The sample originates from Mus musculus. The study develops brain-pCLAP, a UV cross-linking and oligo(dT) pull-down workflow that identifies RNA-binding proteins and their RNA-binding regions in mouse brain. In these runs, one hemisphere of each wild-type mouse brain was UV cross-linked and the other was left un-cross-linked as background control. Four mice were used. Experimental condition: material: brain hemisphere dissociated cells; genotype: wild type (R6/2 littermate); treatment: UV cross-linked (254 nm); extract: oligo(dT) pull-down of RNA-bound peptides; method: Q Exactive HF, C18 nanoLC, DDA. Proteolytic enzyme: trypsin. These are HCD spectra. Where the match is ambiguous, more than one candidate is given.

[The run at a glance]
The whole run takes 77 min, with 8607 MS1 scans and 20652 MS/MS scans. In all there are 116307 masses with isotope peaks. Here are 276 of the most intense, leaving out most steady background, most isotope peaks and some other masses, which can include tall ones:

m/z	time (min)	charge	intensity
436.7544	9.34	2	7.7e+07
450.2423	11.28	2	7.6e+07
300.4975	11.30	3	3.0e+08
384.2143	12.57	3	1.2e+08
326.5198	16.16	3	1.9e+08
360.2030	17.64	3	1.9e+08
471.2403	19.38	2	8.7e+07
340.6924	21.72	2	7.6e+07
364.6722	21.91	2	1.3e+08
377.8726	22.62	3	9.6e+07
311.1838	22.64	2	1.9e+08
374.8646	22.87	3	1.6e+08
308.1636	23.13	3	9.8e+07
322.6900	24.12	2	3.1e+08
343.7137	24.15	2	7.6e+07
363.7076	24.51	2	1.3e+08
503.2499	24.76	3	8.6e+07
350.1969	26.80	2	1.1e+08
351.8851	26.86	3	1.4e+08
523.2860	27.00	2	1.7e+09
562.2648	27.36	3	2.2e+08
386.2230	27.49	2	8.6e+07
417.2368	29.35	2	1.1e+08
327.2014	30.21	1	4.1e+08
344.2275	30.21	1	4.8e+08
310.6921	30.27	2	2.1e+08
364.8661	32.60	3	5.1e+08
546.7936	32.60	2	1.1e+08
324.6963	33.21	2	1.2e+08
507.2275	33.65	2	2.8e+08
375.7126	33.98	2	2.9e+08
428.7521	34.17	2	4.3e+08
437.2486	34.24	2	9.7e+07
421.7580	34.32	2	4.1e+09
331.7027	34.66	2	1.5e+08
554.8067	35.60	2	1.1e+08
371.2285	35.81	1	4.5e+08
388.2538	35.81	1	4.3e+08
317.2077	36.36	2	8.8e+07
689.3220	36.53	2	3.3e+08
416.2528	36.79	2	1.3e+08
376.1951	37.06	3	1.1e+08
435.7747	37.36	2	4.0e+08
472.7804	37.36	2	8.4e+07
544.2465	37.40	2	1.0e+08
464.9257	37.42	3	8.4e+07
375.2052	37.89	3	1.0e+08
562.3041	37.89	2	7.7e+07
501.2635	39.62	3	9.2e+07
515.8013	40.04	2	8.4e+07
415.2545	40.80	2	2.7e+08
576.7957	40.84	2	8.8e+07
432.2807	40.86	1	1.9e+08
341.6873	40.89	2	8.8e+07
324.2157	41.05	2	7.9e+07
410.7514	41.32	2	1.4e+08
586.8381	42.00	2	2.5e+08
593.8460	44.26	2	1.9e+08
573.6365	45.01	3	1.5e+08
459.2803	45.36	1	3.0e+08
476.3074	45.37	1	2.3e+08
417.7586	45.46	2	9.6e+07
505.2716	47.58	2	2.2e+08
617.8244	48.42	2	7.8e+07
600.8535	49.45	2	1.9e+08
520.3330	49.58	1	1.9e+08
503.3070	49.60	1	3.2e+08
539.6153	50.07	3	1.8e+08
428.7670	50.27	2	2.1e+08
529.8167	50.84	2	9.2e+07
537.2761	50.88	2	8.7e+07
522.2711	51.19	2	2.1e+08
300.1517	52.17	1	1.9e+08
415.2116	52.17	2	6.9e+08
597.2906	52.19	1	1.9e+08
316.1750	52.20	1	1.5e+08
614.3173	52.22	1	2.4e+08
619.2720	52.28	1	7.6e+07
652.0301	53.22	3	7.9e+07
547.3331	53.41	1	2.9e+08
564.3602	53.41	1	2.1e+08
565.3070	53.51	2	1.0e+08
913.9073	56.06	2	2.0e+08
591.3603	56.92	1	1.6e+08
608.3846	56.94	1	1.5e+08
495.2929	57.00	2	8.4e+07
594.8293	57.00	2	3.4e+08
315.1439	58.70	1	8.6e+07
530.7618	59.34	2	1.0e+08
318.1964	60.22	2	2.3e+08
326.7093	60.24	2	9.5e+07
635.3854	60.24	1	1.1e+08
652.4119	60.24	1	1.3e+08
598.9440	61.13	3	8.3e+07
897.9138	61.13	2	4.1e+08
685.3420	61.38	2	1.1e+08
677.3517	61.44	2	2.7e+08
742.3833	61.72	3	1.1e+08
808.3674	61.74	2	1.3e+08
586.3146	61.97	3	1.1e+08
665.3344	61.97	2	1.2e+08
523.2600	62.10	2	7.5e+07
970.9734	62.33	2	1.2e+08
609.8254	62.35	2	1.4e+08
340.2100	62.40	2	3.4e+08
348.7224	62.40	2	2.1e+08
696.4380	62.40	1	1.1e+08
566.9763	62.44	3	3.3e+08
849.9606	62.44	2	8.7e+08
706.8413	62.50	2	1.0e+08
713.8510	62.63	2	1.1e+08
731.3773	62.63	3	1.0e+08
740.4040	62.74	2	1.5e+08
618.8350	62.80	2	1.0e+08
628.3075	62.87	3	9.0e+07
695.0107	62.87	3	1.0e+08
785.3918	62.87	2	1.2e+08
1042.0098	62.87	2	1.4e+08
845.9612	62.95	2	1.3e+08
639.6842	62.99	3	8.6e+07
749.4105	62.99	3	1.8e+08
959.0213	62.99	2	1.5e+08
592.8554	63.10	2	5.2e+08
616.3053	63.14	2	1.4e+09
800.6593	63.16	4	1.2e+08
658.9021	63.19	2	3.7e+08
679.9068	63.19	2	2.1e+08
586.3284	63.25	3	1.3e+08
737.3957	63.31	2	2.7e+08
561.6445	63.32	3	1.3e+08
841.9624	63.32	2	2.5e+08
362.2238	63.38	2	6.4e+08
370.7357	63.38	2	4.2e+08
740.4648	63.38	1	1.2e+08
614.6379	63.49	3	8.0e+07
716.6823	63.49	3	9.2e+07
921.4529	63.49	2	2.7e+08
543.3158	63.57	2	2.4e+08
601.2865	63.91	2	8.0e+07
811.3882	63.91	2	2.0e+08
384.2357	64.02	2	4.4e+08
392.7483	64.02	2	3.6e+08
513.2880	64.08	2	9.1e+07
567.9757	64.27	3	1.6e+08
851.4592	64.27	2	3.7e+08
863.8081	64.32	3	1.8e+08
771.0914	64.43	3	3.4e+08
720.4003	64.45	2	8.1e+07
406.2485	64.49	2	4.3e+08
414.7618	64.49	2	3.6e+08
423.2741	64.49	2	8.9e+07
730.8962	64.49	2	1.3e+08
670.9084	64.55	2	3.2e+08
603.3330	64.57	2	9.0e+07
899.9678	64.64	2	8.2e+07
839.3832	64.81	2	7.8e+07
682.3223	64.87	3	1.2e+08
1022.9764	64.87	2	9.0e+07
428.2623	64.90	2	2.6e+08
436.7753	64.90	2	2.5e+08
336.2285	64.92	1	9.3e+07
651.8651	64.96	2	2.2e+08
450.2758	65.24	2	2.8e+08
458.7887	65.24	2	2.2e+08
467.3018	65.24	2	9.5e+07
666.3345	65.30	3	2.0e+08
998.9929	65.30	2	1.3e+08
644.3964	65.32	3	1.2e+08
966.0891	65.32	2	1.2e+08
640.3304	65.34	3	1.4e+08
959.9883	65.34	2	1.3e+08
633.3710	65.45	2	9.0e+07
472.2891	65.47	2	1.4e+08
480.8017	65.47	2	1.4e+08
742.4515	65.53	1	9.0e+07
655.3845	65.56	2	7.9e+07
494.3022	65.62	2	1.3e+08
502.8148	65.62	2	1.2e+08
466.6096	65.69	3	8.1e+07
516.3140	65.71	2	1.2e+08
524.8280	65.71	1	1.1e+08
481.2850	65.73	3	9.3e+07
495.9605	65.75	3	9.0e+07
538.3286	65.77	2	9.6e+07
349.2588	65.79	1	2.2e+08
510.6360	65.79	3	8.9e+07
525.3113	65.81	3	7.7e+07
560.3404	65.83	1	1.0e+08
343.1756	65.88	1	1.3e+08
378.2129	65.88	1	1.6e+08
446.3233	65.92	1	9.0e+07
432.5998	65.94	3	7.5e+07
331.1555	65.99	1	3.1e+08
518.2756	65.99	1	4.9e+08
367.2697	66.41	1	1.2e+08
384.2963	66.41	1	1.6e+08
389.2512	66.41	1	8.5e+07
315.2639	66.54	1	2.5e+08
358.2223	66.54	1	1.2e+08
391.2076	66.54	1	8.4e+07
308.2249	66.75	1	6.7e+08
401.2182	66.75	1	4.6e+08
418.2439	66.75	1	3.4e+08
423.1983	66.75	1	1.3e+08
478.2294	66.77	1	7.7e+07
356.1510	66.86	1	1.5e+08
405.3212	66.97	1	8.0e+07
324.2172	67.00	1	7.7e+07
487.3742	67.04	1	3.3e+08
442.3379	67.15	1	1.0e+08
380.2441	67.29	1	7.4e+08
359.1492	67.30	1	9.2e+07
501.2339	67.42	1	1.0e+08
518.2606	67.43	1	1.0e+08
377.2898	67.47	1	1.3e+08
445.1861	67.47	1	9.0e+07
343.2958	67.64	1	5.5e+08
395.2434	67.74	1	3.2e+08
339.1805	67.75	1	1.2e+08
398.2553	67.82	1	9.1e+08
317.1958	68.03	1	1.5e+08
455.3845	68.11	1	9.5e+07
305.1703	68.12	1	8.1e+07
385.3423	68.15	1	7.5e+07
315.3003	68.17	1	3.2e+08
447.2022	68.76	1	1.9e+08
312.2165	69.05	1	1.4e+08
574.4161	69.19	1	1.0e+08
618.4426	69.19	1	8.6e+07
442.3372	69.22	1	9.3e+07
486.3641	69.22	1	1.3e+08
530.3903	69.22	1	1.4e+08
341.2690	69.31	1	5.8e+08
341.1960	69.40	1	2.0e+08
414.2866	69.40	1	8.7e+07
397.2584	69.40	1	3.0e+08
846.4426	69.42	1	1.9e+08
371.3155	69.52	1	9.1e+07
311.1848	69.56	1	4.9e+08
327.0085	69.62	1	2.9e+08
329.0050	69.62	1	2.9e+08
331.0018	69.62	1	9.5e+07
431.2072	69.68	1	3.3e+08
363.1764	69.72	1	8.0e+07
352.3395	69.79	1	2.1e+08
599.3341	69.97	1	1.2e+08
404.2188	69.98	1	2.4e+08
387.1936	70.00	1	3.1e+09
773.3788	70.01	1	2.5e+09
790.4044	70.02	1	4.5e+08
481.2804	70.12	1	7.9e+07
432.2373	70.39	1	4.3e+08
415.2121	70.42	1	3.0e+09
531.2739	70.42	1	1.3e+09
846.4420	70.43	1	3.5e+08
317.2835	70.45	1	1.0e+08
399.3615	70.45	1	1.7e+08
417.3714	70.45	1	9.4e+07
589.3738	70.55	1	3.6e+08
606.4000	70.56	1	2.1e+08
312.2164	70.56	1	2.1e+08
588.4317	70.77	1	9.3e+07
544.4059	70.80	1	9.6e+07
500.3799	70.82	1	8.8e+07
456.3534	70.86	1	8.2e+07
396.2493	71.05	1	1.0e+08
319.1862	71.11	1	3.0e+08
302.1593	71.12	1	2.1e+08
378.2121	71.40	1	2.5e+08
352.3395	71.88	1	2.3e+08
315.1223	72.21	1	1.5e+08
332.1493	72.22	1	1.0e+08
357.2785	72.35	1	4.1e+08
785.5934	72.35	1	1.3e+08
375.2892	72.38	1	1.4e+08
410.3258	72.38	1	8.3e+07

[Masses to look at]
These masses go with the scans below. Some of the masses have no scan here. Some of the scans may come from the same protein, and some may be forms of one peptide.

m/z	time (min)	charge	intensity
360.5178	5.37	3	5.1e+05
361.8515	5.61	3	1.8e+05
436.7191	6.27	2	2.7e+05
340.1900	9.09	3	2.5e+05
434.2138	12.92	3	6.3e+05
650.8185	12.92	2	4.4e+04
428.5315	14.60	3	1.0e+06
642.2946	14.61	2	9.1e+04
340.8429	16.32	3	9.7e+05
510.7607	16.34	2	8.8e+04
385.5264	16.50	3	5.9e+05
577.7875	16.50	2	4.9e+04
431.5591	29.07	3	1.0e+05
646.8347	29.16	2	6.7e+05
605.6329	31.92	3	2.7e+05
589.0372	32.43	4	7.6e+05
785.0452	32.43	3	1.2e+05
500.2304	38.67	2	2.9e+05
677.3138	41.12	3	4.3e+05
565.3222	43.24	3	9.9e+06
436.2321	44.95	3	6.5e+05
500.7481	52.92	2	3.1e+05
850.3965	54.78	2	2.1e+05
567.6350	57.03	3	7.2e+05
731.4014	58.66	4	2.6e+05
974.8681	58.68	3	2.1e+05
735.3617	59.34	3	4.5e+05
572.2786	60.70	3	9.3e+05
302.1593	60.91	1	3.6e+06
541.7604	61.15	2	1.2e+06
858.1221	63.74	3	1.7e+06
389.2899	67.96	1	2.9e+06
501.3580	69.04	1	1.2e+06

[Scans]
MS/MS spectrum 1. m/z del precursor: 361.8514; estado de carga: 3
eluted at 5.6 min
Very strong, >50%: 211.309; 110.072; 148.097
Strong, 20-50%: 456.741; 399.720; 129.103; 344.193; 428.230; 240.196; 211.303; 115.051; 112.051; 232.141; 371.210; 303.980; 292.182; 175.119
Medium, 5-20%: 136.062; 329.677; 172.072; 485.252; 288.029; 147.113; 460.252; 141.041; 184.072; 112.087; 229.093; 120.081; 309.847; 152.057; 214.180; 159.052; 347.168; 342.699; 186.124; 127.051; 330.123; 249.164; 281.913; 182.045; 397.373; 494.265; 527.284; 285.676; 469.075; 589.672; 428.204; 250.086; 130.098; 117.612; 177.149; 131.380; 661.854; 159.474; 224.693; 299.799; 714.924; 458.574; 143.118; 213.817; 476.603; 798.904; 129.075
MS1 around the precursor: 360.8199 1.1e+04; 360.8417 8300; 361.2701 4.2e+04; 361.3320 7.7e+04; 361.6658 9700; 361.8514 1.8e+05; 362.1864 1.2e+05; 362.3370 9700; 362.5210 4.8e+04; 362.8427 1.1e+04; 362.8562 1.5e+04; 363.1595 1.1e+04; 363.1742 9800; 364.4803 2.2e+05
Assigned peaks: y1 = 175.119, y2 = 232.141, y5^2+ = 285.676, y7^2+ = 342.699, y8^2+ = 371.210, y9^2+ = 399.720, y10^2+ = 428.230, y11^2+ = 456.741, y12^2+ = 485.252, b2 = 115.051, b3 = 172.072, b4 = 229.093, R-NH3 immonium = 112.087
Possible peptides:
- GGGGGGGGGAPR[Methyl]GR, probability 0.85
From: Serine/arginine-rich splicing factor 1 (Srsf1, Q6PDM2)

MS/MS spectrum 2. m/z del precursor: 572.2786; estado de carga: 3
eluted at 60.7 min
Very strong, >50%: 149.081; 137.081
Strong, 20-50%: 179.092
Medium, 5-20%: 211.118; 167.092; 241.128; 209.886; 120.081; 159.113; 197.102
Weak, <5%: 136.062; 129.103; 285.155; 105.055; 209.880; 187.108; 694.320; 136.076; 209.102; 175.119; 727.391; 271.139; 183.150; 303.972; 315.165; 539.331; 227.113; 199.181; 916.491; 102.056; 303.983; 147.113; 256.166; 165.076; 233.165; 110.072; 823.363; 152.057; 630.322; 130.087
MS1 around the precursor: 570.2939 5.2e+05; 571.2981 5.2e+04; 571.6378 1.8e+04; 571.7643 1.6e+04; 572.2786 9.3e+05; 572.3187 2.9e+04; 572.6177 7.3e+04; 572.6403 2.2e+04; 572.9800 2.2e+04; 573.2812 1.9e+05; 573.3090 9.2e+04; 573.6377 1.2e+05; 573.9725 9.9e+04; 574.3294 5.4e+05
Assigned peaks: y1 = 175.119, y6 = 694.320, y7 = 823.363, b2 = 187.108, y6-CH4SO = 630.322, a2 = 159.113, E immonium = 102.056, Y immonium = 136.076
Possible peptides:
- SVLAALYSSEGSVM[Oxidation]ER, probability 0.90
From: cGMP-dependent 3',5'-cyclic phosphodiesterase (Pde2a, Q922S4)

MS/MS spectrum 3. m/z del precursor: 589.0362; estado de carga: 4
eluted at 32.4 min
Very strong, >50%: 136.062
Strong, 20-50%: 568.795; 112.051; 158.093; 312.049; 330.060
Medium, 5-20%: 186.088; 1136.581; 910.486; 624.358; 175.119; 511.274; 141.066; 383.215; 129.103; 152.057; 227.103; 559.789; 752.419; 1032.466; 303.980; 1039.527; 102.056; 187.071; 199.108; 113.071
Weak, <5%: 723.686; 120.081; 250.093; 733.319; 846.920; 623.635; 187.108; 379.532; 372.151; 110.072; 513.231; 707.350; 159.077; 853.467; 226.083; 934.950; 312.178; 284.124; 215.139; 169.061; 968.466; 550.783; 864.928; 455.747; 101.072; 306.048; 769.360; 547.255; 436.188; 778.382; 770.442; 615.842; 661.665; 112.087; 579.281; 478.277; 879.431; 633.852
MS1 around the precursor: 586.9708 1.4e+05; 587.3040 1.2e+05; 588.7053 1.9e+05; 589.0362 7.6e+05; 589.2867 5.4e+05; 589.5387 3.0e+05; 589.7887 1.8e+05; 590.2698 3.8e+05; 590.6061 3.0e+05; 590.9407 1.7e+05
Assigned peaks: y1 = 175.119, y2 = 312.178, y3 = 383.215, y4 = 511.274, y5 = 624.358, y6 = 752.419, y7 = 853.467, y8 = 910.486, y8^2+ = 455.747, y9 = 1039.527, y10 = 1136.581, y10^2+ = 568.795, y10^3+ = 379.532, y17^2+ = 934.950, y17^3+ = 623.635, b2 = 186.088, b4 = 372.151, y10-H2O^2+ = 559.789, b2-NH3 = 169.061, b3-NH3 = 226.083, a2 = 158.093, int PEG = 284.124, int PEGTQ = 513.231, Q immonium = 101.072, E immonium = 102.056, H immonium = 110.072, R-NH3 immonium = 112.087
Possible peptides:
- NAGEIGEM[Oxidation]KDGVPEGTQLQAHR, probability 0.99
From: Isoform 2 of Y-box-binding protein 3 (Ybx3, Q9JKB3-2) (or a close relative)

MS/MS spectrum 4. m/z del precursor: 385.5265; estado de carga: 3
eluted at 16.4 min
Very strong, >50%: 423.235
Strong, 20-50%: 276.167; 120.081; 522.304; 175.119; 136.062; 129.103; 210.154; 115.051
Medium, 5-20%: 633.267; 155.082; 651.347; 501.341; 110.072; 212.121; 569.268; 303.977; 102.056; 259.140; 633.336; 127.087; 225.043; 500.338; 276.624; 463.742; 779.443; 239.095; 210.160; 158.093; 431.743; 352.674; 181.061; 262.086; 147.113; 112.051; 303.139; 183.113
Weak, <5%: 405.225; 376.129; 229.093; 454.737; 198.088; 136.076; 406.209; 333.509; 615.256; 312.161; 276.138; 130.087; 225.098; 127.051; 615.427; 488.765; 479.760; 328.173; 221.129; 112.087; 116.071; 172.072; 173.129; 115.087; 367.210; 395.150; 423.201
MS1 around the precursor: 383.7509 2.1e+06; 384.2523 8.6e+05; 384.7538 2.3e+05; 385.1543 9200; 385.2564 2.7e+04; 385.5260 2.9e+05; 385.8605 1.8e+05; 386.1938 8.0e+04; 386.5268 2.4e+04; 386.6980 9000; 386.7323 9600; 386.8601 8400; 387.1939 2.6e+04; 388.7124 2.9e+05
Assigned peaks: y1 = 175.119, y2 = 276.167, y3 = 423.235, y3^2+ = 212.121, y4 = 522.304, y5 = 651.347, y6 = 779.443, y7^2+ = 463.742, b2 = 115.051, b3 = 229.093, b4 = 376.129, b6 = 633.267, y1-NH3 = 158.093, y2-NH3 = 259.140, y3-H2O = 405.225, y3-NH3 = 406.209, y5-H2O = 633.336, y7-CH4SO^2+ = 431.743, y7-H2O^2+ = 454.737, b6-CH4SO = 569.268, b6-H2O = 615.256, int GN = 172.072, int NM[Oxidation] = 262.086, int M[Oxidation]K = 276.138, E immonium = 102.056, R-NH3 immonium = 112.087, F immonium = 120.081
Possible peptides:
- GGNM[Oxidation]KEVFTR, probability 0.99
From: Creatine kinase B-type (Ckb, Q04447)

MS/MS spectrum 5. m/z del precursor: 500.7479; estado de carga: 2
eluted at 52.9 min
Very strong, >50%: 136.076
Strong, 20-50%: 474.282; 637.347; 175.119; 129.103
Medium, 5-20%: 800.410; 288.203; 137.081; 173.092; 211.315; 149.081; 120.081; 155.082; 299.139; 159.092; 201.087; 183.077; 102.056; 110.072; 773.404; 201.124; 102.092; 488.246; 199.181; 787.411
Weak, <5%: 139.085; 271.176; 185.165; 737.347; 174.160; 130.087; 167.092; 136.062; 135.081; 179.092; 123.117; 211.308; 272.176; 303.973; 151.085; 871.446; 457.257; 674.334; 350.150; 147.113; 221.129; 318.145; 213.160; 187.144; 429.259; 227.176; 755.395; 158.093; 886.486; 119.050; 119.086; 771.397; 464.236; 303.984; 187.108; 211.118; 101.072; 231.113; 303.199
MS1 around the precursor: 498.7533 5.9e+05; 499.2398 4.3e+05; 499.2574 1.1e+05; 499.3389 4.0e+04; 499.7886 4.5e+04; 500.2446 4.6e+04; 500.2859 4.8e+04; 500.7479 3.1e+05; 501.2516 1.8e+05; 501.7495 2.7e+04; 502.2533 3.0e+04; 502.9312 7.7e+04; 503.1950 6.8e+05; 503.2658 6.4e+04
Assigned peaks: y1 = 175.119, y2 = 288.203, y3 = 474.282, y4 = 637.347, y5 = 800.410, y6 = 871.446, b2 = 201.087, y1-NH3 = 158.093, y2-NH3 = 271.176, y3-NH3 = 457.257, b2-H2O = 183.077, a1 = 102.056, a2 = 173.092, int YW = 350.150, Y immonium = 136.076, W immonium = 159.092, Y immonium isotope = 137.081
Possible peptides:
- EAYYWLR, probability 0.99
From: Dolichyl-diphosphooligosaccharide--protein glycosyltransferase subunit STT3A (Stt3a, P46978)

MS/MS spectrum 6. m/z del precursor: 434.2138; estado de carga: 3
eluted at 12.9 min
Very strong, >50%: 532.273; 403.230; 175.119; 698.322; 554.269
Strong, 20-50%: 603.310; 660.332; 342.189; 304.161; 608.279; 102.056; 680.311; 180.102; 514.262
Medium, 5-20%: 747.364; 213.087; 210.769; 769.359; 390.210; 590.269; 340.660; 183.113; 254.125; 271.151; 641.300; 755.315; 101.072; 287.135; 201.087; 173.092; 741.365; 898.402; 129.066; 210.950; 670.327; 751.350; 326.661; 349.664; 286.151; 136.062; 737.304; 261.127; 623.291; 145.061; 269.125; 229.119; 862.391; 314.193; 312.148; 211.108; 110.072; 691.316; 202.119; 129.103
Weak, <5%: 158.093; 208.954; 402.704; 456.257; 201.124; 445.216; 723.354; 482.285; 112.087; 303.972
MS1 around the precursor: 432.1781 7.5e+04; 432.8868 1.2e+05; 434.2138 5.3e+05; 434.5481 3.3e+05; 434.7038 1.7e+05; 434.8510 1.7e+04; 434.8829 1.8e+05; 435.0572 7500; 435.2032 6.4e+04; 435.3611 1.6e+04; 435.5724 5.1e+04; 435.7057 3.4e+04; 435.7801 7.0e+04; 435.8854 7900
Assigned peaks: y1 = 175.119, y2 = 304.161, y3 = 403.230, y3^2+ = 202.119, y4 = 532.273, y5 = 603.310, y6 = 660.332, y7 = 747.364, y8 = 862.391, b2 = 271.151, b3 = 342.189, b5 = 554.269, b6 = 641.300, b7 = 698.322, b7^2+ = 349.664, b8 = 769.359, b9 = 898.402, y1-NH3 = 158.093, y2-H2O = 286.151, y2-NH3 = 287.135, y4-H2O = 514.262, b2-NH3 = 254.125, b5-NH3^2+ = 269.125, b6-H2O = 623.291, b6-H2O^2+ = 312.148, b7-H2O = 680.311, b7-H2O^2+ = 340.660, b8-H2O = 751.350, a3 = 314.193, a7 = 670.327, a8 = 741.365, int GA-CO = 101.072, int GA = 129.066, int SG = 145.061, int AE-CO = 173.092, int AE = 201.087, int EV-CO = 201.124, int EV-H2O = 211.108, int PD = 213.087, int EV = 229.119, E immonium = 102.056, R-NH3 immonium = 112.087
Possible peptides:
- NRAPDSGAEVER, probability 0.99
From: Microtubule-associated protein 1A (Map1a, Q9QYR6)

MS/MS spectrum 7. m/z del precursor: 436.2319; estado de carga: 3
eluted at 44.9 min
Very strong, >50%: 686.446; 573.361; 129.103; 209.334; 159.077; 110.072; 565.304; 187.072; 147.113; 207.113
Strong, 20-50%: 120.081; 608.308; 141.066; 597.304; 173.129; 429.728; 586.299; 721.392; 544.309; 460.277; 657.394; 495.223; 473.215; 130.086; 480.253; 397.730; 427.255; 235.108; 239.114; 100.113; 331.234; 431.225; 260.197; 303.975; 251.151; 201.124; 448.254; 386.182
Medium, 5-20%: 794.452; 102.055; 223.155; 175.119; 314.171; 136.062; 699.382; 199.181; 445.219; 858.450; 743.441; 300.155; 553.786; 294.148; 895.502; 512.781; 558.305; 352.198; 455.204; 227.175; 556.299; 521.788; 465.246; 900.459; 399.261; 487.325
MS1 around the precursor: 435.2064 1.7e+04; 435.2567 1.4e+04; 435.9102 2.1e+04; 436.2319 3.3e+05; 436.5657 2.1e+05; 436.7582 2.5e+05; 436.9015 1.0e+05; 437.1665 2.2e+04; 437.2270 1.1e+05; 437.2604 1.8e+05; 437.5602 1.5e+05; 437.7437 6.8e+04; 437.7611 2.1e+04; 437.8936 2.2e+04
Assigned peaks: y1 = 147.113, y2 = 294.148, y4 = 495.223, y5 = 608.308, y6 = 721.392, y7 = 858.450, y7^2+ = 429.728, y8^2+ = 480.253, y9^2+ = 553.786, y10^2+ = 597.304, b2 = 201.124, b5 = 586.299, b6 = 699.382, y1-H2O = 129.103, y1-NH3 = 130.086, y5-CH4SO = 544.309, y6-CH4SO = 657.394, y6-H2O^2+ = 352.198, y8-CH4SO = 895.502, y8-CH4SO^2+ = 448.254, y9-CH4SO^2+ = 521.788, y10-CH4SO^2+ = 565.304, b4-H2O = 431.225, b7-H2O = 794.452, b7-H2O^2+ = 397.730, a2 = 173.129, a5 = 558.305, int FTH = 386.182, int SFTH = 473.215, H immonium = 110.072, F immonium = 120.081
Possible peptides:
- ISFTHIISNM[Oxidation]K, probability 0.99
From: Small ribosomal subunit protein mS31 (Mrps31, Q61733)

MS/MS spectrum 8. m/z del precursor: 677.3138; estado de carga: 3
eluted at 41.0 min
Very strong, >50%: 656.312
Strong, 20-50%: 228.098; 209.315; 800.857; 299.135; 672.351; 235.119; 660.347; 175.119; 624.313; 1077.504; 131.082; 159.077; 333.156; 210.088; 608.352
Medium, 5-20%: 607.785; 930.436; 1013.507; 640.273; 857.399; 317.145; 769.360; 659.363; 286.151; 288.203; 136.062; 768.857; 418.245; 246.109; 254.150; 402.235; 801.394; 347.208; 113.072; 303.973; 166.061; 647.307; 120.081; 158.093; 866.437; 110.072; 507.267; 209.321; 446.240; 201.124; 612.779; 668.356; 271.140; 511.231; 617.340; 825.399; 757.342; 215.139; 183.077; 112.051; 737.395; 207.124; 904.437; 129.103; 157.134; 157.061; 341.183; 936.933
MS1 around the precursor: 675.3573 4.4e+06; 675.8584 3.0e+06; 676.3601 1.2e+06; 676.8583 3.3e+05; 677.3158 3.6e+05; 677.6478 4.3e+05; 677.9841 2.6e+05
Assigned peaks: y1 = 175.119, y6 = 672.351, y7 = 801.394, y8 = 930.436, y9 = 1077.504, y10^2+ = 607.785, y11^2+ = 656.312, y13^2+ = 757.342, y14^2+ = 800.857, y15^2+ = 857.399, b2 = 159.077, b3 = 246.109, b4 = 317.145, y1-NH3 = 158.093, y6-CH4SO = 608.352, y7-CH4SO = 737.395, y8-CH4SO = 866.437, y9-CH4SO = 1013.507, y11-CH4SO^2+ = 624.313, y11-H2O^2+ = 647.307, y14-CH4SO^2+ = 768.857, y15-CH4SO^2+ = 825.399, b3-H2O = 228.098, b4-H2O = 299.135, a2 = 131.082, int IS = 201.124, int PH-CO = 207.124, int PH = 235.119, int PHFE = 511.231, int PHFEE = 640.273, H immonium = 110.072, F immonium = 120.081, y14-CH4SO^2+ isotope = 769.360
Possible peptides:
- ASSAISSDPHFEEPGPM[Oxidation]VR, probability 0.99
From: Protein PRRC2A (Prrc2a, Q7TSC1)

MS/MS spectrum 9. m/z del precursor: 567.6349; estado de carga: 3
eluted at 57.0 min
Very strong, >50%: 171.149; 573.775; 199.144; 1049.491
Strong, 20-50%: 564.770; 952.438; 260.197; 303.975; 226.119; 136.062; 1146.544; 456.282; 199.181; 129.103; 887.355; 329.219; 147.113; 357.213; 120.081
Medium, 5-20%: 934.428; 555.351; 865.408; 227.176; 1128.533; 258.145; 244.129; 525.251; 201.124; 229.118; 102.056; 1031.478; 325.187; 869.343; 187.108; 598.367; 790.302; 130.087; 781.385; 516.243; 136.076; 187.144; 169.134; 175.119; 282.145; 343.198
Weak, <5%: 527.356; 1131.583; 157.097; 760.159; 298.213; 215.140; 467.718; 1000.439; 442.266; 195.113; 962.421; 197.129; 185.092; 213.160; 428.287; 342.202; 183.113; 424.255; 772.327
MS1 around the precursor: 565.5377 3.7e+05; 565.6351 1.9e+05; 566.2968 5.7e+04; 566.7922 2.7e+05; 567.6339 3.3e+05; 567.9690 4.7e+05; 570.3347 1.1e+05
Assigned peaks: y1 = 147.113, y2 = 260.197, y7 = 865.408, y8 = 952.438, y9 = 1049.491, y9^2+ = 525.251, y10 = 1146.544, y10^2+ = 573.775, b2 = 199.144, b3 = 298.213, b5 = 442.266, b6 = 555.351, y1-H2O = 129.103, y1-NH3 = 130.087, y3-H2O = 357.213, y8-H2O = 934.428, y8-H2O^2+ = 467.718, y9-H2O = 1031.478, y9-H2O^2+ = 516.243, y10-H2O = 1128.533, y10-H2O^2+ = 564.770, b5-H2O = 424.255, a2 = 171.149, a6 = 527.356, int PS-CO = 157.097, int PS = 185.092, int VS = 187.108, int PP = 195.113, int DL-CO = 201.124, int VSG-H2O = 226.119, int DL = 229.118, int VSG = 244.129, int SGL = 258.145, int PPS = 282.145, int VVSG = 343.198
Possible peptides:
- VVVSGLPPSGSW[Dioxidation]QDLK, probability 0.85
From: Serine/arginine-rich splicing factor 1 (Srsf1, Q6PDM2)

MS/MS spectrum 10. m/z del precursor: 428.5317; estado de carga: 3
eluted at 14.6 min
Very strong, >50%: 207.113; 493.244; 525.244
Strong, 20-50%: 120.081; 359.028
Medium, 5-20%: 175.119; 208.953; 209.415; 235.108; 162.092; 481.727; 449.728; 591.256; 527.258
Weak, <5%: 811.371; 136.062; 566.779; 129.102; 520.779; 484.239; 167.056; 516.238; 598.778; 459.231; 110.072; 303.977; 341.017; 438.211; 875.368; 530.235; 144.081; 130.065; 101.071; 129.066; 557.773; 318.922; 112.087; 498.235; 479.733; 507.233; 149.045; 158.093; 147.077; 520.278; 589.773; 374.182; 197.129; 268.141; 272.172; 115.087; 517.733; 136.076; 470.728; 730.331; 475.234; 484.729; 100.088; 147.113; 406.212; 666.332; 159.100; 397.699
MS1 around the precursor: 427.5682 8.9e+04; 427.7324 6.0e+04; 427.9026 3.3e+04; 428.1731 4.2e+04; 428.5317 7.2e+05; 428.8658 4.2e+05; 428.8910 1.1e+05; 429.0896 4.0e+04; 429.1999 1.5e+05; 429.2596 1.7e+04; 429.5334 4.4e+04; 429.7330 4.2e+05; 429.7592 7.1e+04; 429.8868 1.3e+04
Assigned peaks: y1 = 175.119, y5 = 591.256, y6^2+ = 374.182, y7^2+ = 438.211, y8^2+ = 481.727, y9^2+ = 525.244, y10^2+ = 598.778, b2 = 235.108, y1-NH3 = 158.093, y5-CH4SO = 527.258, y6-NH3 = 730.331, y7-CH4SO^2+ = 406.212, y8-CH4SO^2+ = 449.728, y9-CH4SO^2+ = 493.244, y9-H2O^2+ = 516.238, y10-CH4SO^2+ = 566.779, y10-H2O^2+ = 589.773, a2 = 207.113, int SSQR = 459.231, Q immonium = 101.071, R-NH3 immonium = 112.087, F immonium = 120.081
Possible peptides:
- SFSSQRPGM[Oxidation]DR, probability 0.99
From: Protein PRRC2A (Prrc2a, Q7TSC1)

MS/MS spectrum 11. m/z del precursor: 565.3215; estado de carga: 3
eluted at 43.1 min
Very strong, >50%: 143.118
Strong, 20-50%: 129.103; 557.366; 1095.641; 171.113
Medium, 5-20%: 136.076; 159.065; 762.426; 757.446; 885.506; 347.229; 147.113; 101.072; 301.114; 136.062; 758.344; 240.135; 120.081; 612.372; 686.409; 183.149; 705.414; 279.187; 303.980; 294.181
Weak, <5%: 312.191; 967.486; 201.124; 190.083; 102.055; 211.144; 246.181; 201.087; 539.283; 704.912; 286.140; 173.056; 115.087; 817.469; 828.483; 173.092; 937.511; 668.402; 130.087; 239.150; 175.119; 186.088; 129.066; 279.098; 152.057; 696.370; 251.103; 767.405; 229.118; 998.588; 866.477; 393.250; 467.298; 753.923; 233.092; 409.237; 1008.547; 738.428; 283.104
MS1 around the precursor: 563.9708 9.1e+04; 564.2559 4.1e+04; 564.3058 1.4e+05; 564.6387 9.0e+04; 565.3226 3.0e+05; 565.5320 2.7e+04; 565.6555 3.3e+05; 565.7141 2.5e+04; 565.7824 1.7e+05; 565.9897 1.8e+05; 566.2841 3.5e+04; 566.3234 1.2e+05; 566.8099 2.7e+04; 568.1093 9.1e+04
Assigned peaks: none
Possible peptides: no confident match

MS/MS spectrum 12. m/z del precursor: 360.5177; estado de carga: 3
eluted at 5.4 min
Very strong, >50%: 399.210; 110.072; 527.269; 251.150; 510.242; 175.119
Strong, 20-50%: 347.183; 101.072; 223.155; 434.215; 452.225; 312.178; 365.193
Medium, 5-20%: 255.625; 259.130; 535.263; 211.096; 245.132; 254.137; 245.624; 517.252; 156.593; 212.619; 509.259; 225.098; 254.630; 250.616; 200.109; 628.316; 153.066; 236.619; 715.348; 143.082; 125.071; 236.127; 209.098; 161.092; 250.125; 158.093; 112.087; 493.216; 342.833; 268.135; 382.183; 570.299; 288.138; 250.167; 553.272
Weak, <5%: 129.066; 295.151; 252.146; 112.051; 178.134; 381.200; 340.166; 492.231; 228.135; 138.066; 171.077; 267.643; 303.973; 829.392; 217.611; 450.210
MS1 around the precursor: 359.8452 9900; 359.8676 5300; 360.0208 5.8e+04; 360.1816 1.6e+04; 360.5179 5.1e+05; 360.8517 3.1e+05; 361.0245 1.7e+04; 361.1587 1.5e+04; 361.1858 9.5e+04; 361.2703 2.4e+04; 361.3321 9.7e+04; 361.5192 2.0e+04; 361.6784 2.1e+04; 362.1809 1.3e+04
Assigned peaks: y1 = 175.119, y2 = 312.178, y2^2+ = 156.593, y3 = 399.210, y3^2+ = 200.109, y4 = 527.269, y5 = 628.316, y6 = 715.348, y7 = 829.392, b2 = 251.150, b3 = 365.193, b4 = 452.225, b5 = 553.272, y1-NH3 = 158.093, y2-NH3 = 295.151, y3-H2O = 381.200, y3-NH3 = 382.183, y4-H2O = 509.259, y4-NH3 = 510.242, y4-NH3^2+ = 255.625, b3-H2O = 347.183, b4-H2O = 434.215, b4-H2O^2+ = 217.611, b5-H2O = 535.263, b5-H2O^2+ = 268.135, a2 = 223.155, int SH = 225.098, int LN = 228.135, Q immonium = 101.072, H immonium = 110.072, R-NH3 immonium = 112.087
Possible peptides:
- HLNSTQSHR, probability 0.99
From: Selenocysteine insertion sequence-binding protein 2-like (Secisbp2l, Q6A098)

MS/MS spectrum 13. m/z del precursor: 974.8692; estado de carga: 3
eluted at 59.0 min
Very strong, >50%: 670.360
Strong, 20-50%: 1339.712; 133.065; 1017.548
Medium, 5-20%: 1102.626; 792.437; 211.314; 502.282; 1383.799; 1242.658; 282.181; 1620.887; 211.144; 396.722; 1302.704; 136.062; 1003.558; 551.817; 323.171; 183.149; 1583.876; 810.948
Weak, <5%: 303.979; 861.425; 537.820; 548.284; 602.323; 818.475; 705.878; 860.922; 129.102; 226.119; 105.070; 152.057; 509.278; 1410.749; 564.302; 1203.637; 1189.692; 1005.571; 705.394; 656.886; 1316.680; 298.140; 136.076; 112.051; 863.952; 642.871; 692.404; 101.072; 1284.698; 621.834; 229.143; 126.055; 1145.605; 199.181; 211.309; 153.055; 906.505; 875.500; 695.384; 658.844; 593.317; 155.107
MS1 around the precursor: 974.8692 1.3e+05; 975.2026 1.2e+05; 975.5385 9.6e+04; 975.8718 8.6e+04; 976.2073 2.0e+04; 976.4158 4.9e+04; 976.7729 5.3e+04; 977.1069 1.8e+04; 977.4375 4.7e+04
Assigned peaks: y7 = 695.384, y8 = 792.437, y8^2+ = 396.722, y11 = 1017.548, y11^2+ = 509.278, y12 = 1145.605, y13 = 1242.658, y13^2+ = 621.834, y14 = 1339.712, y14^2+ = 670.360, y15 = 1410.749, y15^2+ = 705.878, y17 = 1620.887, y17^2+ = 810.948, b3 = 298.140, b12 = 1203.637, b12^2+ = 602.323, b13 = 1302.704, b16 = 1583.876, y12-H2O^2+ = 564.302, b12-H2O^2+ = 593.317, b13-H2O = 1284.698, int PL-CO = 183.149, int PL = 211.144, int PQ = 226.119, int PLA = 282.181, int PPQ = 323.171, int PPQPGA = 548.284, Q immonium = 101.072
Possible peptides:
- EAPPPKEGVLGQVPLAPPQPGAPPSPAPAR, probability 0.90
From: Protein PRRC2A (Prrc2a, Q7TSC1)

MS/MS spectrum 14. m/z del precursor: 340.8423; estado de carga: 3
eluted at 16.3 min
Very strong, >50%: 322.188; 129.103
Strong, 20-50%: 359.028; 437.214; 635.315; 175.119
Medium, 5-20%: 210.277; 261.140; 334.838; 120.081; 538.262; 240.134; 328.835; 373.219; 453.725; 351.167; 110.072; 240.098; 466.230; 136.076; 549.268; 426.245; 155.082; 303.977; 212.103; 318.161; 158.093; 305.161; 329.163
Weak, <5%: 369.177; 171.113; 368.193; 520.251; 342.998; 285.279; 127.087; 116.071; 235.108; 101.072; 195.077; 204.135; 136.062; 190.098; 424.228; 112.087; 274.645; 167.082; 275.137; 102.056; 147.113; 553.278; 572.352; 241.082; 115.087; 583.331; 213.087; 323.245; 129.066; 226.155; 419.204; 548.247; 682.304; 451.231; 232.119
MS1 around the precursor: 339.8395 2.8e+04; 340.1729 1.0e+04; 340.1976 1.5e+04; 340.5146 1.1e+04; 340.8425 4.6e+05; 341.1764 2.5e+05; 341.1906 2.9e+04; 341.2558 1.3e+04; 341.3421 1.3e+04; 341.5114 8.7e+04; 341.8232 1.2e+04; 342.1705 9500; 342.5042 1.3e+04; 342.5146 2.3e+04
Assigned peaks: y1 = 175.119, y2 = 322.188, y3 = 437.214, y4 = 538.262, y5 = 635.315, y5^2+ = 318.161, y1-NH3 = 158.093, y2-NH3 = 305.161, y3-H2O = 419.204, y4-H2O = 520.251, b2-H2O = 240.098, b2-NH3 = 241.082, b3-H2O = 368.193, b3-NH3 = 369.177, b4-NH3 = 466.230, b6-NH3 = 682.304, a1 = 101.072, precursor-H2O^3+ = 334.838, int KP = 226.155, E immonium = 102.056, R-NH3 immonium = 112.087, F immonium = 120.081
Possible peptides:
- QEKPTDFR, probability 0.99
From: Small ribosomal subunit protein mS31 (Mrps31, Q61733)

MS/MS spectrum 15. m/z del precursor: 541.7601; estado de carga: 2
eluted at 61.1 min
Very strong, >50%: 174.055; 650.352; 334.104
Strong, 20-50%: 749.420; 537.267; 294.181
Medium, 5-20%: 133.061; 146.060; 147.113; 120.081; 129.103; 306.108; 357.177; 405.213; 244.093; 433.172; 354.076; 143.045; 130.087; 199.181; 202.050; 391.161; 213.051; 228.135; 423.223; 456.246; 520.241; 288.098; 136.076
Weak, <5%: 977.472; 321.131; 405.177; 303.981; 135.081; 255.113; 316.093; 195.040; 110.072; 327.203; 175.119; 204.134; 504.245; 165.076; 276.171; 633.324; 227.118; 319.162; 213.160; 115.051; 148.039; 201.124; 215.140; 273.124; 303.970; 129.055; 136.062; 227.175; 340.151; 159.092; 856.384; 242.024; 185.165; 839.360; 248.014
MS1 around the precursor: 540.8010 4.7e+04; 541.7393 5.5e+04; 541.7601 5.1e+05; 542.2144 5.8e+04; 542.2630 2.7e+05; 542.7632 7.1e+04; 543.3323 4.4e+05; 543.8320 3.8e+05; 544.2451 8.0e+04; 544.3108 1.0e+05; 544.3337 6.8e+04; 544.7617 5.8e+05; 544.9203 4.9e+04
Assigned peaks: y1 = 147.113, y2 = 294.181, y3 = 423.223, y4 = 537.267, y5 = 650.352, y6 = 749.420, b2 = 334.104, b3 = 433.172, y1-H2O = 129.103, y1-NH3 = 130.087, y2-H2O = 276.171, y3-H2O = 405.213, y4-NH3 = 520.241, y5-NH3 = 633.324, b2-H2O = 316.093, a2 = 306.108, a3 = 405.177, int VL-CO = 185.165, int VL = 213.160, int LN = 228.135, int NE = 244.093, int VLN = 327.203, int LNE = 357.177, int NEF = 391.161, int VLNE = 456.246, int LNEF = 504.245, F immonium = 120.081, W immonium = 159.092
Possible peptides:
- DW[Dioxidation]VLNEFK, probability 0.90
From: Probable ATP-dependent RNA helicase DDX5 (Ddx5, Q61656)

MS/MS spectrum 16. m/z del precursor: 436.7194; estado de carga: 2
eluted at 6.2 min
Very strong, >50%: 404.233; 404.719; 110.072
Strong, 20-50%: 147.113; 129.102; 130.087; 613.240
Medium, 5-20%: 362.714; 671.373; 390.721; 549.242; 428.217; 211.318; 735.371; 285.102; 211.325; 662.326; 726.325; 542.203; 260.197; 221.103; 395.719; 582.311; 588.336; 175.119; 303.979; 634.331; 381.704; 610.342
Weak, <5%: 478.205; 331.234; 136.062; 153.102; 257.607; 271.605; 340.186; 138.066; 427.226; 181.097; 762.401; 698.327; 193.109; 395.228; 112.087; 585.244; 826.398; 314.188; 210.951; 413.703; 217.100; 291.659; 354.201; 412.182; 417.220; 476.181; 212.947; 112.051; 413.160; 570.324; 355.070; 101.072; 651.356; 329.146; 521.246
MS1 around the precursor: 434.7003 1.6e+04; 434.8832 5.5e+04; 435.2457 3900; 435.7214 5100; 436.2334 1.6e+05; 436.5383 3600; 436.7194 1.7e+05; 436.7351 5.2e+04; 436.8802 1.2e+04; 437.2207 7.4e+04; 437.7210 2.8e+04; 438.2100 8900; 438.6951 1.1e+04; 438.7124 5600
Assigned peaks: y1 = 147.113, y2 = 260.197, y3 = 331.234, y5 = 588.336, y6 = 735.371, b2 = 285.102, b3 = 413.160, b4 = 542.203, b4^2+ = 271.605, b5 = 613.240, b6 = 726.325, y1-H2O = 129.102, y1-NH3 = 130.087, y5-H2O = 570.324, y6-CH4SO = 671.373, b2-CH4SO = 221.103, b4-CH4SO = 478.205, b5-CH4SO = 549.242, b6-CH4SO = 662.326, a5 = 585.244, a6 = 698.327, precursor-CH4SO^2+ = 404.719, int QEA = 329.146, int M[Oxidation]QEA = 476.181, Q immonium = 101.072, H immonium = 110.072
Possible peptides:
- HM[Oxidation]QEALK, probability 0.99
From: Microtubule-associated protein 1A (Map1a, Q9QYR6)

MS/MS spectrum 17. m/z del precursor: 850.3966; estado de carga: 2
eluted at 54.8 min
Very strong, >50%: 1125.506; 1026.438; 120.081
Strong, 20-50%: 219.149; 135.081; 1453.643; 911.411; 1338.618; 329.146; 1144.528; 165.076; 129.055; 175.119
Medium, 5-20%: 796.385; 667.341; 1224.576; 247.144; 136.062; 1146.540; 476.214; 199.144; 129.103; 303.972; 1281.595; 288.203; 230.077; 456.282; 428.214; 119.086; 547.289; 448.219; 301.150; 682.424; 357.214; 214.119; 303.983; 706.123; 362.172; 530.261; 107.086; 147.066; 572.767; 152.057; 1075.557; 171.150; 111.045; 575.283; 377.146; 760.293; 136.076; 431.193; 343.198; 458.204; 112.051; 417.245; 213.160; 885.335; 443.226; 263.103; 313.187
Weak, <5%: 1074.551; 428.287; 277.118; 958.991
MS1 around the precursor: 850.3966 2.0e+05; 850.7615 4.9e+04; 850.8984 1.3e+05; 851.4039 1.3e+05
Assigned peaks: y1 = 175.119, y2 = 288.203, y3 = 417.245, y5 = 667.341, y6 = 796.385, y7 = 911.411, y8 = 1026.438, y9 = 1125.506, y10 = 1224.576, y11 = 1281.595, y12 = 1338.618, y13 = 1453.643, b2 = 247.144, b3 = 362.172, b5 = 476.214, b6 = 575.283, b5-H2O = 458.204, a2 = 219.149, a5 = 448.219, a6 = 547.289, int VV-CO = 171.150, int VV = 199.144, int GGV = 214.119, int DGG = 230.077, int FD = 263.103, int GGVV = 313.187, int DGGV = 329.146, int FDGG = 377.146, F immonium = 120.081, Y immonium = 136.076
Possible peptides:
- VFDGGVVDDESYEIR, probability 0.99
From: cGMP-dependent 3',5'-cyclic phosphodiesterase (Pde2a, Q922S4)

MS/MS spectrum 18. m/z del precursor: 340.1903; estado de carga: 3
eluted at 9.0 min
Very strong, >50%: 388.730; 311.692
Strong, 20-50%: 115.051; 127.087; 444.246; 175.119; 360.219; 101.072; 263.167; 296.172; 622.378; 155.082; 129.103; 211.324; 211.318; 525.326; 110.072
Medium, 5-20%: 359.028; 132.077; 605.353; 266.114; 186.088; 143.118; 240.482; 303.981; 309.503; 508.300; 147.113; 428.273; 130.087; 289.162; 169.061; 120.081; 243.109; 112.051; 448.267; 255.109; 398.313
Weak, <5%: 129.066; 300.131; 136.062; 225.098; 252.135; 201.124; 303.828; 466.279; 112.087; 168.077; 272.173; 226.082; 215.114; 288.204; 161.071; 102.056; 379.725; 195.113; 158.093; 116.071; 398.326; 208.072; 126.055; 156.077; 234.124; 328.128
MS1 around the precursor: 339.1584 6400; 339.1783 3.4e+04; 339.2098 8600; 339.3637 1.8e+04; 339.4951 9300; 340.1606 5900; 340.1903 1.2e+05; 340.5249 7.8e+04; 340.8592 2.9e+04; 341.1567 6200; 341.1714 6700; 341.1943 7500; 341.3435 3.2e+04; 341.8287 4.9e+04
Assigned peaks: y1 = 175.119, y3 = 428.273, y4 = 525.326, y4^2+ = 263.167, y5 = 622.378, y5^2+ = 311.692, y6^2+ = 360.219, y7^2+ = 388.730, b2 = 115.051, b3 = 243.109, b4 = 300.131, y1-NH3 = 158.093, y4-NH3 = 508.300, y5-NH3 = 605.353, y8-NH3^2+ = 444.246, b3-H2O = 225.098, b3-NH3 = 226.082, a3 = 215.114, int GP-CO = 127.087, int GP = 155.082, int GQ = 186.088, int PP = 195.113, int GPP = 252.135, int PPPR = 448.267, Q immonium = 101.072, R-NH3 immonium = 112.087
Possible peptides:
- GGQGPPPPRR, probability 0.99
From: Protein PRRC2A (Prrc2a, Q7TSC1)

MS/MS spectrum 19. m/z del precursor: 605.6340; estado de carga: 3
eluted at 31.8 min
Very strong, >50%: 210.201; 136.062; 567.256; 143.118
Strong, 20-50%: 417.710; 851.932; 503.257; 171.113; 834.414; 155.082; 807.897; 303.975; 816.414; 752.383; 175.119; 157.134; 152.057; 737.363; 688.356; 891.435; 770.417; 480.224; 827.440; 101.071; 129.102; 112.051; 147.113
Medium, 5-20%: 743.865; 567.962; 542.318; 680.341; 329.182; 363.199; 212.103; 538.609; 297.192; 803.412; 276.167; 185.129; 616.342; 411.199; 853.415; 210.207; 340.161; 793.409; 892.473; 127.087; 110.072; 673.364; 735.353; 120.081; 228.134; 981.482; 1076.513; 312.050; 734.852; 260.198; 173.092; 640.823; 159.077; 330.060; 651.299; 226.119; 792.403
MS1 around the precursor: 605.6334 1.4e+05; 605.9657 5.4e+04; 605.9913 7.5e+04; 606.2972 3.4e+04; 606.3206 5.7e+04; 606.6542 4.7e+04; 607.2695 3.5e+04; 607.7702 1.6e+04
Assigned peaks: y1 = 175.119, y4 = 480.224, y5 = 567.256, y6 = 680.341, y7 = 737.363, y8 = 834.414, y8^2+ = 417.710, y9 = 891.435, y12 = 1076.513, b2 = 171.113, b3 = 228.134, b4 = 329.182, b11 = 853.415, b13 = 981.482, y5-CH4SO = 503.257, y6-CH4SO = 616.342, y7-CH4SO = 673.364, y8-CH4SO = 770.417, y9-CH4SO = 827.440, y17-H2O^2+ = 734.852, a2 = 143.118, int GPG = 212.103, int PGA = 226.119, int PGAN = 340.161, int PGANA = 411.199, y17-H2O^2+ isotope = 735.353
Possible peptides:
- AVGTPGANAGGAGPGISAM[Oxidation]SR, probability 0.99
From: Protein PRRC2A (Prrc2a, Q7TSC1)

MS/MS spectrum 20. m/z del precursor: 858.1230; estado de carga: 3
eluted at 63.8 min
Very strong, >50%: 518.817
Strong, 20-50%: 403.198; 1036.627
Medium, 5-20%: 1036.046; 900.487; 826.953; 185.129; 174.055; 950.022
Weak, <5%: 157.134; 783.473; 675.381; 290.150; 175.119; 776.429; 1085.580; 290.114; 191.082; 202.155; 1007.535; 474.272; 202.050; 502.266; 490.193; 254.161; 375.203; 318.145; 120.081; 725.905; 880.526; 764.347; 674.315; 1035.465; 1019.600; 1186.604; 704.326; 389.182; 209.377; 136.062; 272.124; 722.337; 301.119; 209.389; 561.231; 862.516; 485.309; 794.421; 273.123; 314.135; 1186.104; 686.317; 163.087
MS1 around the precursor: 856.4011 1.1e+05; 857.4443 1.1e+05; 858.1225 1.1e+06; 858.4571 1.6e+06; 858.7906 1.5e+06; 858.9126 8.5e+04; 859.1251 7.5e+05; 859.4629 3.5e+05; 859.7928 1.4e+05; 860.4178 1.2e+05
Assigned peaks: y1 = 175.119, y7 = 783.473, y9 = 1036.627, y9^2+ = 518.817, y12^2+ = 675.381, y13^2+ = 725.905, y14^2+ = 776.429, y15^2+ = 826.953, y16^2+ = 900.487, y17^2+ = 950.022, y18^2+ = 1007.535, y19^2+ = 1036.046, y20^2+ = 1085.580, b2 = 185.129, b3 = 403.198, b4 = 502.266, b6 = 674.315, y9-NH3 = 1019.600, y21-NH3^2+ = 1186.104, a2 = 157.134, a3 = 375.203, a4 = 474.272, int PR = 254.161, int VGD = 272.124, int AW[Dioxidation] = 290.114, int W[Dioxidation]V-CO = 290.150, int PTD = 314.135, int W[Dioxidation]V = 318.145, int AW[Dioxidation]V = 389.182, int W[Dioxidation]VGD = 490.193, F immonium = 120.081, y21-NH3^2+ isotope = 1186.604
Possible peptides:
- LAW[Dioxidation]VGDVFTTTPTDPRPLTSPLR, probability 0.90
From: Protein PRRC2A (Prrc2a, Q7TSC1)

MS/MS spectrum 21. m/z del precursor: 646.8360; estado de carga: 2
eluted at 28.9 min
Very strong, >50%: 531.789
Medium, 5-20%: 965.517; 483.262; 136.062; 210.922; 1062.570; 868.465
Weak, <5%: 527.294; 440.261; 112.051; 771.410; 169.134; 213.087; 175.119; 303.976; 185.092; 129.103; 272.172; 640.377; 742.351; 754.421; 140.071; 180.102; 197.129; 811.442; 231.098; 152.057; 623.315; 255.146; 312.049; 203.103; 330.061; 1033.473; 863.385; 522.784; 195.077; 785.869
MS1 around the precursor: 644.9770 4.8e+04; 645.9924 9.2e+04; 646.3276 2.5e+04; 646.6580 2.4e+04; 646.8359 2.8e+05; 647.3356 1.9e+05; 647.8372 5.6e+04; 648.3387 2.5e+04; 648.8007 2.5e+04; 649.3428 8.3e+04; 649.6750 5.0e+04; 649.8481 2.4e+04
Assigned peaks: y1 = 175.119, y2 = 272.172, y4 = 440.261, y5 = 527.294, y6 = 640.377, y7 = 754.421, y8 = 811.442, y9 = 868.465, y10 = 965.517, y10^2+ = 483.262, y11 = 1062.570, y11^2+ = 531.789, b2 = 231.098, y2-NH3 = 255.146, y11-H2O^2+ = 522.784, b2-H2O = 213.087, a2 = 203.103, int SP = 185.092
Possible peptides:
- ETPPGGNLSPAPR, probability 0.99
From: Protein PRRC2A (Prrc2a, Q7TSC1)

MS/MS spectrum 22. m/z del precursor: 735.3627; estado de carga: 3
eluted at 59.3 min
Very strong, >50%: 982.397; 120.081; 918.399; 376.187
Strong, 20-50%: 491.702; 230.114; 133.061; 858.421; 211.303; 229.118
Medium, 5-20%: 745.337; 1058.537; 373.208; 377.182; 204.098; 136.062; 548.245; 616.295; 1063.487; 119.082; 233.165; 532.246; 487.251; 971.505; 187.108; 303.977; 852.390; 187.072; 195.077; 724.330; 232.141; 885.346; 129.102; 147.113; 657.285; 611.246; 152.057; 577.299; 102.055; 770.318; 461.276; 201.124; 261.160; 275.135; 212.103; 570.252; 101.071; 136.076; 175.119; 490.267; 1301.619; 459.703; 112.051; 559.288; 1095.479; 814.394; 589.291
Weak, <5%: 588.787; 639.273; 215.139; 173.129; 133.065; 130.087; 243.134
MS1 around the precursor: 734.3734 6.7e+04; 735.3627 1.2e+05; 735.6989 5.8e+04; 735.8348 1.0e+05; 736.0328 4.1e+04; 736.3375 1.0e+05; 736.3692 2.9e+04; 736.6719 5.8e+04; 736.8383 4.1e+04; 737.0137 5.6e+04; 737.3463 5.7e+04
Assigned peaks: y1 = 147.113, y3 = 373.208, y3^2+ = 187.108, y4 = 487.251, y5 = 616.295, y6 = 745.337, y7 = 858.421, y8 = 971.505, y9 = 1058.537, y11 = 1301.619, y14^2+ = 814.394, b2 = 230.114, b3 = 377.182, b4 = 490.267, b5 = 577.299, y1-H2O = 129.102, y1-NH3 = 130.087, b2-H2O = 212.103, b5-H2O = 559.288, int PTQNE = 570.252, int PTQNES = 657.285, Q immonium = 101.071, E immonium = 102.055, F immonium = 120.081
Possible peptides:
- TQFLSPTQNESLLEENPEK, probability 0.99
From: AP-3 complex subunit beta-2 (Ap3b2, Q9JME5)

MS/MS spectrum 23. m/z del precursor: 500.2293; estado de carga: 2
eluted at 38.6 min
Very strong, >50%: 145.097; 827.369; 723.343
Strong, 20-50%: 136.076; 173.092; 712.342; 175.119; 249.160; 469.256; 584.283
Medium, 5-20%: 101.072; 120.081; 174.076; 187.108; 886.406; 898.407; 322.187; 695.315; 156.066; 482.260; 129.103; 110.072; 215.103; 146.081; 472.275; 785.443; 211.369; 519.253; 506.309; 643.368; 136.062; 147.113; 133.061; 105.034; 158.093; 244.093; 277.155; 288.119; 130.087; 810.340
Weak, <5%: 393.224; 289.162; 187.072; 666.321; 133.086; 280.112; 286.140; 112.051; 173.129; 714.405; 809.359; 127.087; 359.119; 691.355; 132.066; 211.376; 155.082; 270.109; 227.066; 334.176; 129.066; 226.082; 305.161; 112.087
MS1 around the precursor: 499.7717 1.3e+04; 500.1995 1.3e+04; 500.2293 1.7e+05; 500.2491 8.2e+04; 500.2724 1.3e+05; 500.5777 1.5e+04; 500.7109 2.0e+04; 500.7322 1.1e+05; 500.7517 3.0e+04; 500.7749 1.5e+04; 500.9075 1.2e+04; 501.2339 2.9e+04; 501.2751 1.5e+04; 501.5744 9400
Assigned peaks: y1 = 175.119, y2 = 322.187, y3 = 469.256, y4 = 584.283, y5 = 712.342, y6 = 827.369, y7 = 898.407, b2 = 173.092, b3 = 288.119, y1-NH3 = 158.093, y2-NH3 = 305.161, y5-NH3 = 695.315, y6-H2O = 809.359, y6-NH3 = 810.340, b2-H2O = 155.082, b3-H2O = 270.109, a2 = 145.097, int AD = 187.072, int DQ = 244.093, int DQD = 359.119, Q immonium = 101.072, R-NH3 immonium = 112.087, F immonium = 120.081
Possible peptides:
- TADQDFFR, probability 0.99
From: Microtubule-associated protein 1A (Map1a, Q9QYR6)

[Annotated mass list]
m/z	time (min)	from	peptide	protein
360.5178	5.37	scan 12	HLNSTQSHR	Secisbp2l
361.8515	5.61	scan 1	GGGGGGGGGAPR[Methyl]GR	Srsf1
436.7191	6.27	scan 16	HM[Oxidation]QEALK	Map1a
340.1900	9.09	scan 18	GGQGPPPPRR	Prrc2a
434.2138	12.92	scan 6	NRAPDSGAEVER	Map1a
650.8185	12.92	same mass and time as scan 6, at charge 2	NRAPDSGAEVER	Map1a
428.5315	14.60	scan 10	SFSSQRPGM[Oxidation]DR	Prrc2a
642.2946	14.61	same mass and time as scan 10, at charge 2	SFSSQRPGM[Oxidation]DR	Prrc2a
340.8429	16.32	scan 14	QEKPTDFR	Mrps31
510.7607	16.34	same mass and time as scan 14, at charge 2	QEKPTDFR	Mrps31
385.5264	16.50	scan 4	GGNM[Oxidation]KEVFTR	Ckb
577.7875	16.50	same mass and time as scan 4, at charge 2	GGNM[Oxidation]KEVFTR	Ckb
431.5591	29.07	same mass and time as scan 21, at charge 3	ETPPGGNLSPAPR	Prrc2a
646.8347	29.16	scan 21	ETPPGGNLSPAPR	Prrc2a
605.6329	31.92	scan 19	AVGTPGANAGGAGPGISAM[Oxidation]SR	Prrc2a
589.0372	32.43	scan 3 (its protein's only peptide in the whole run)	NAGEIGEM[Oxidation]KDGVPEGTQLQAHR	Ybx3 (or a close relative) (rests on one peptide)
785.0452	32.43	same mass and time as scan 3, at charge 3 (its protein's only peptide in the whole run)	NAGEIGEM[Oxidation]KDGVPEGTQLQAHR	Ybx3 (or a close relative) (rests on one peptide)
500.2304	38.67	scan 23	TADQDFFR	Map1a
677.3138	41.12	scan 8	ASSAISSDPHFEEPGPM[Oxidation]VR	Prrc2a
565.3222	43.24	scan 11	unassigned	-
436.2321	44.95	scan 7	ISFTHIISNM[Oxidation]K	Mrps31
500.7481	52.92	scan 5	EAYYWLR	Stt3a
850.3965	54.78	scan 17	VFDGGVVDDESYEIR	Pde2a
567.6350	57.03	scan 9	VVVSGLPPSGSW[Dioxidation]QDLK	Srsf1
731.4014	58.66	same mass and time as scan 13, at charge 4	EAPPPKEGVLGQVPLAPPQPGAPPSPAPAR	Prrc2a
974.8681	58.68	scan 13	EAPPPKEGVLGQVPLAPPQPGAPPSPAPAR	Prrc2a
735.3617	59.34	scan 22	TQFLSPTQNESLLEENPEK	Ap3b2
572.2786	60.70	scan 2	SVLAALYSSEGSVM[Oxidation]ER	Pde2a
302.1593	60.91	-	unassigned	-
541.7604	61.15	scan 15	DW[Dioxidation]VLNEFK	Ddx5
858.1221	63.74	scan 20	LAW[Dioxidation]VGDVFTTTPTDPRPLTSPLR	Prrc2a
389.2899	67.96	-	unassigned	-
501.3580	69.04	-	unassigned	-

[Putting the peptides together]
- Scans 1 and 9: 2 peptides of Serine/arginine-rich splicing factor 1 (Srsf1, Q6PDM2). These scans cover residues 98-111 and 123-138 of its 248 residues.
- Scans 2 and 17: 2 peptides of cGMP-dependent 3',5'-cyclic phosphodiesterase (Pde2a, Q922S4). These scans cover residues 443-457 and 712-727 of its 939 residues.
- Scans 6, 16 and 23: 3 peptides of Microtubule-associated protein 1A (Map1a, Q9QYR6). These scans cover residues 606-617, 683-689 and 2679-2686 of its 2776 residues.
- Scans 7 and 14: 2 peptides of Small ribosomal subunit protein mS31 (Mrps31, Q61733). These scans cover residues 188-198 and 227-234 of its 384 residues.
- Scans 8, 10, 13, 18, 19, 20 and 21: 7 peptides of Protein PRRC2A (Prrc2a, Q7TSC1). These scans cover residues 789-811, 908-917, 994-1006, 1121-1150, 1346-1366, 1380-1390 and 1519-1537 of its 2158 residues.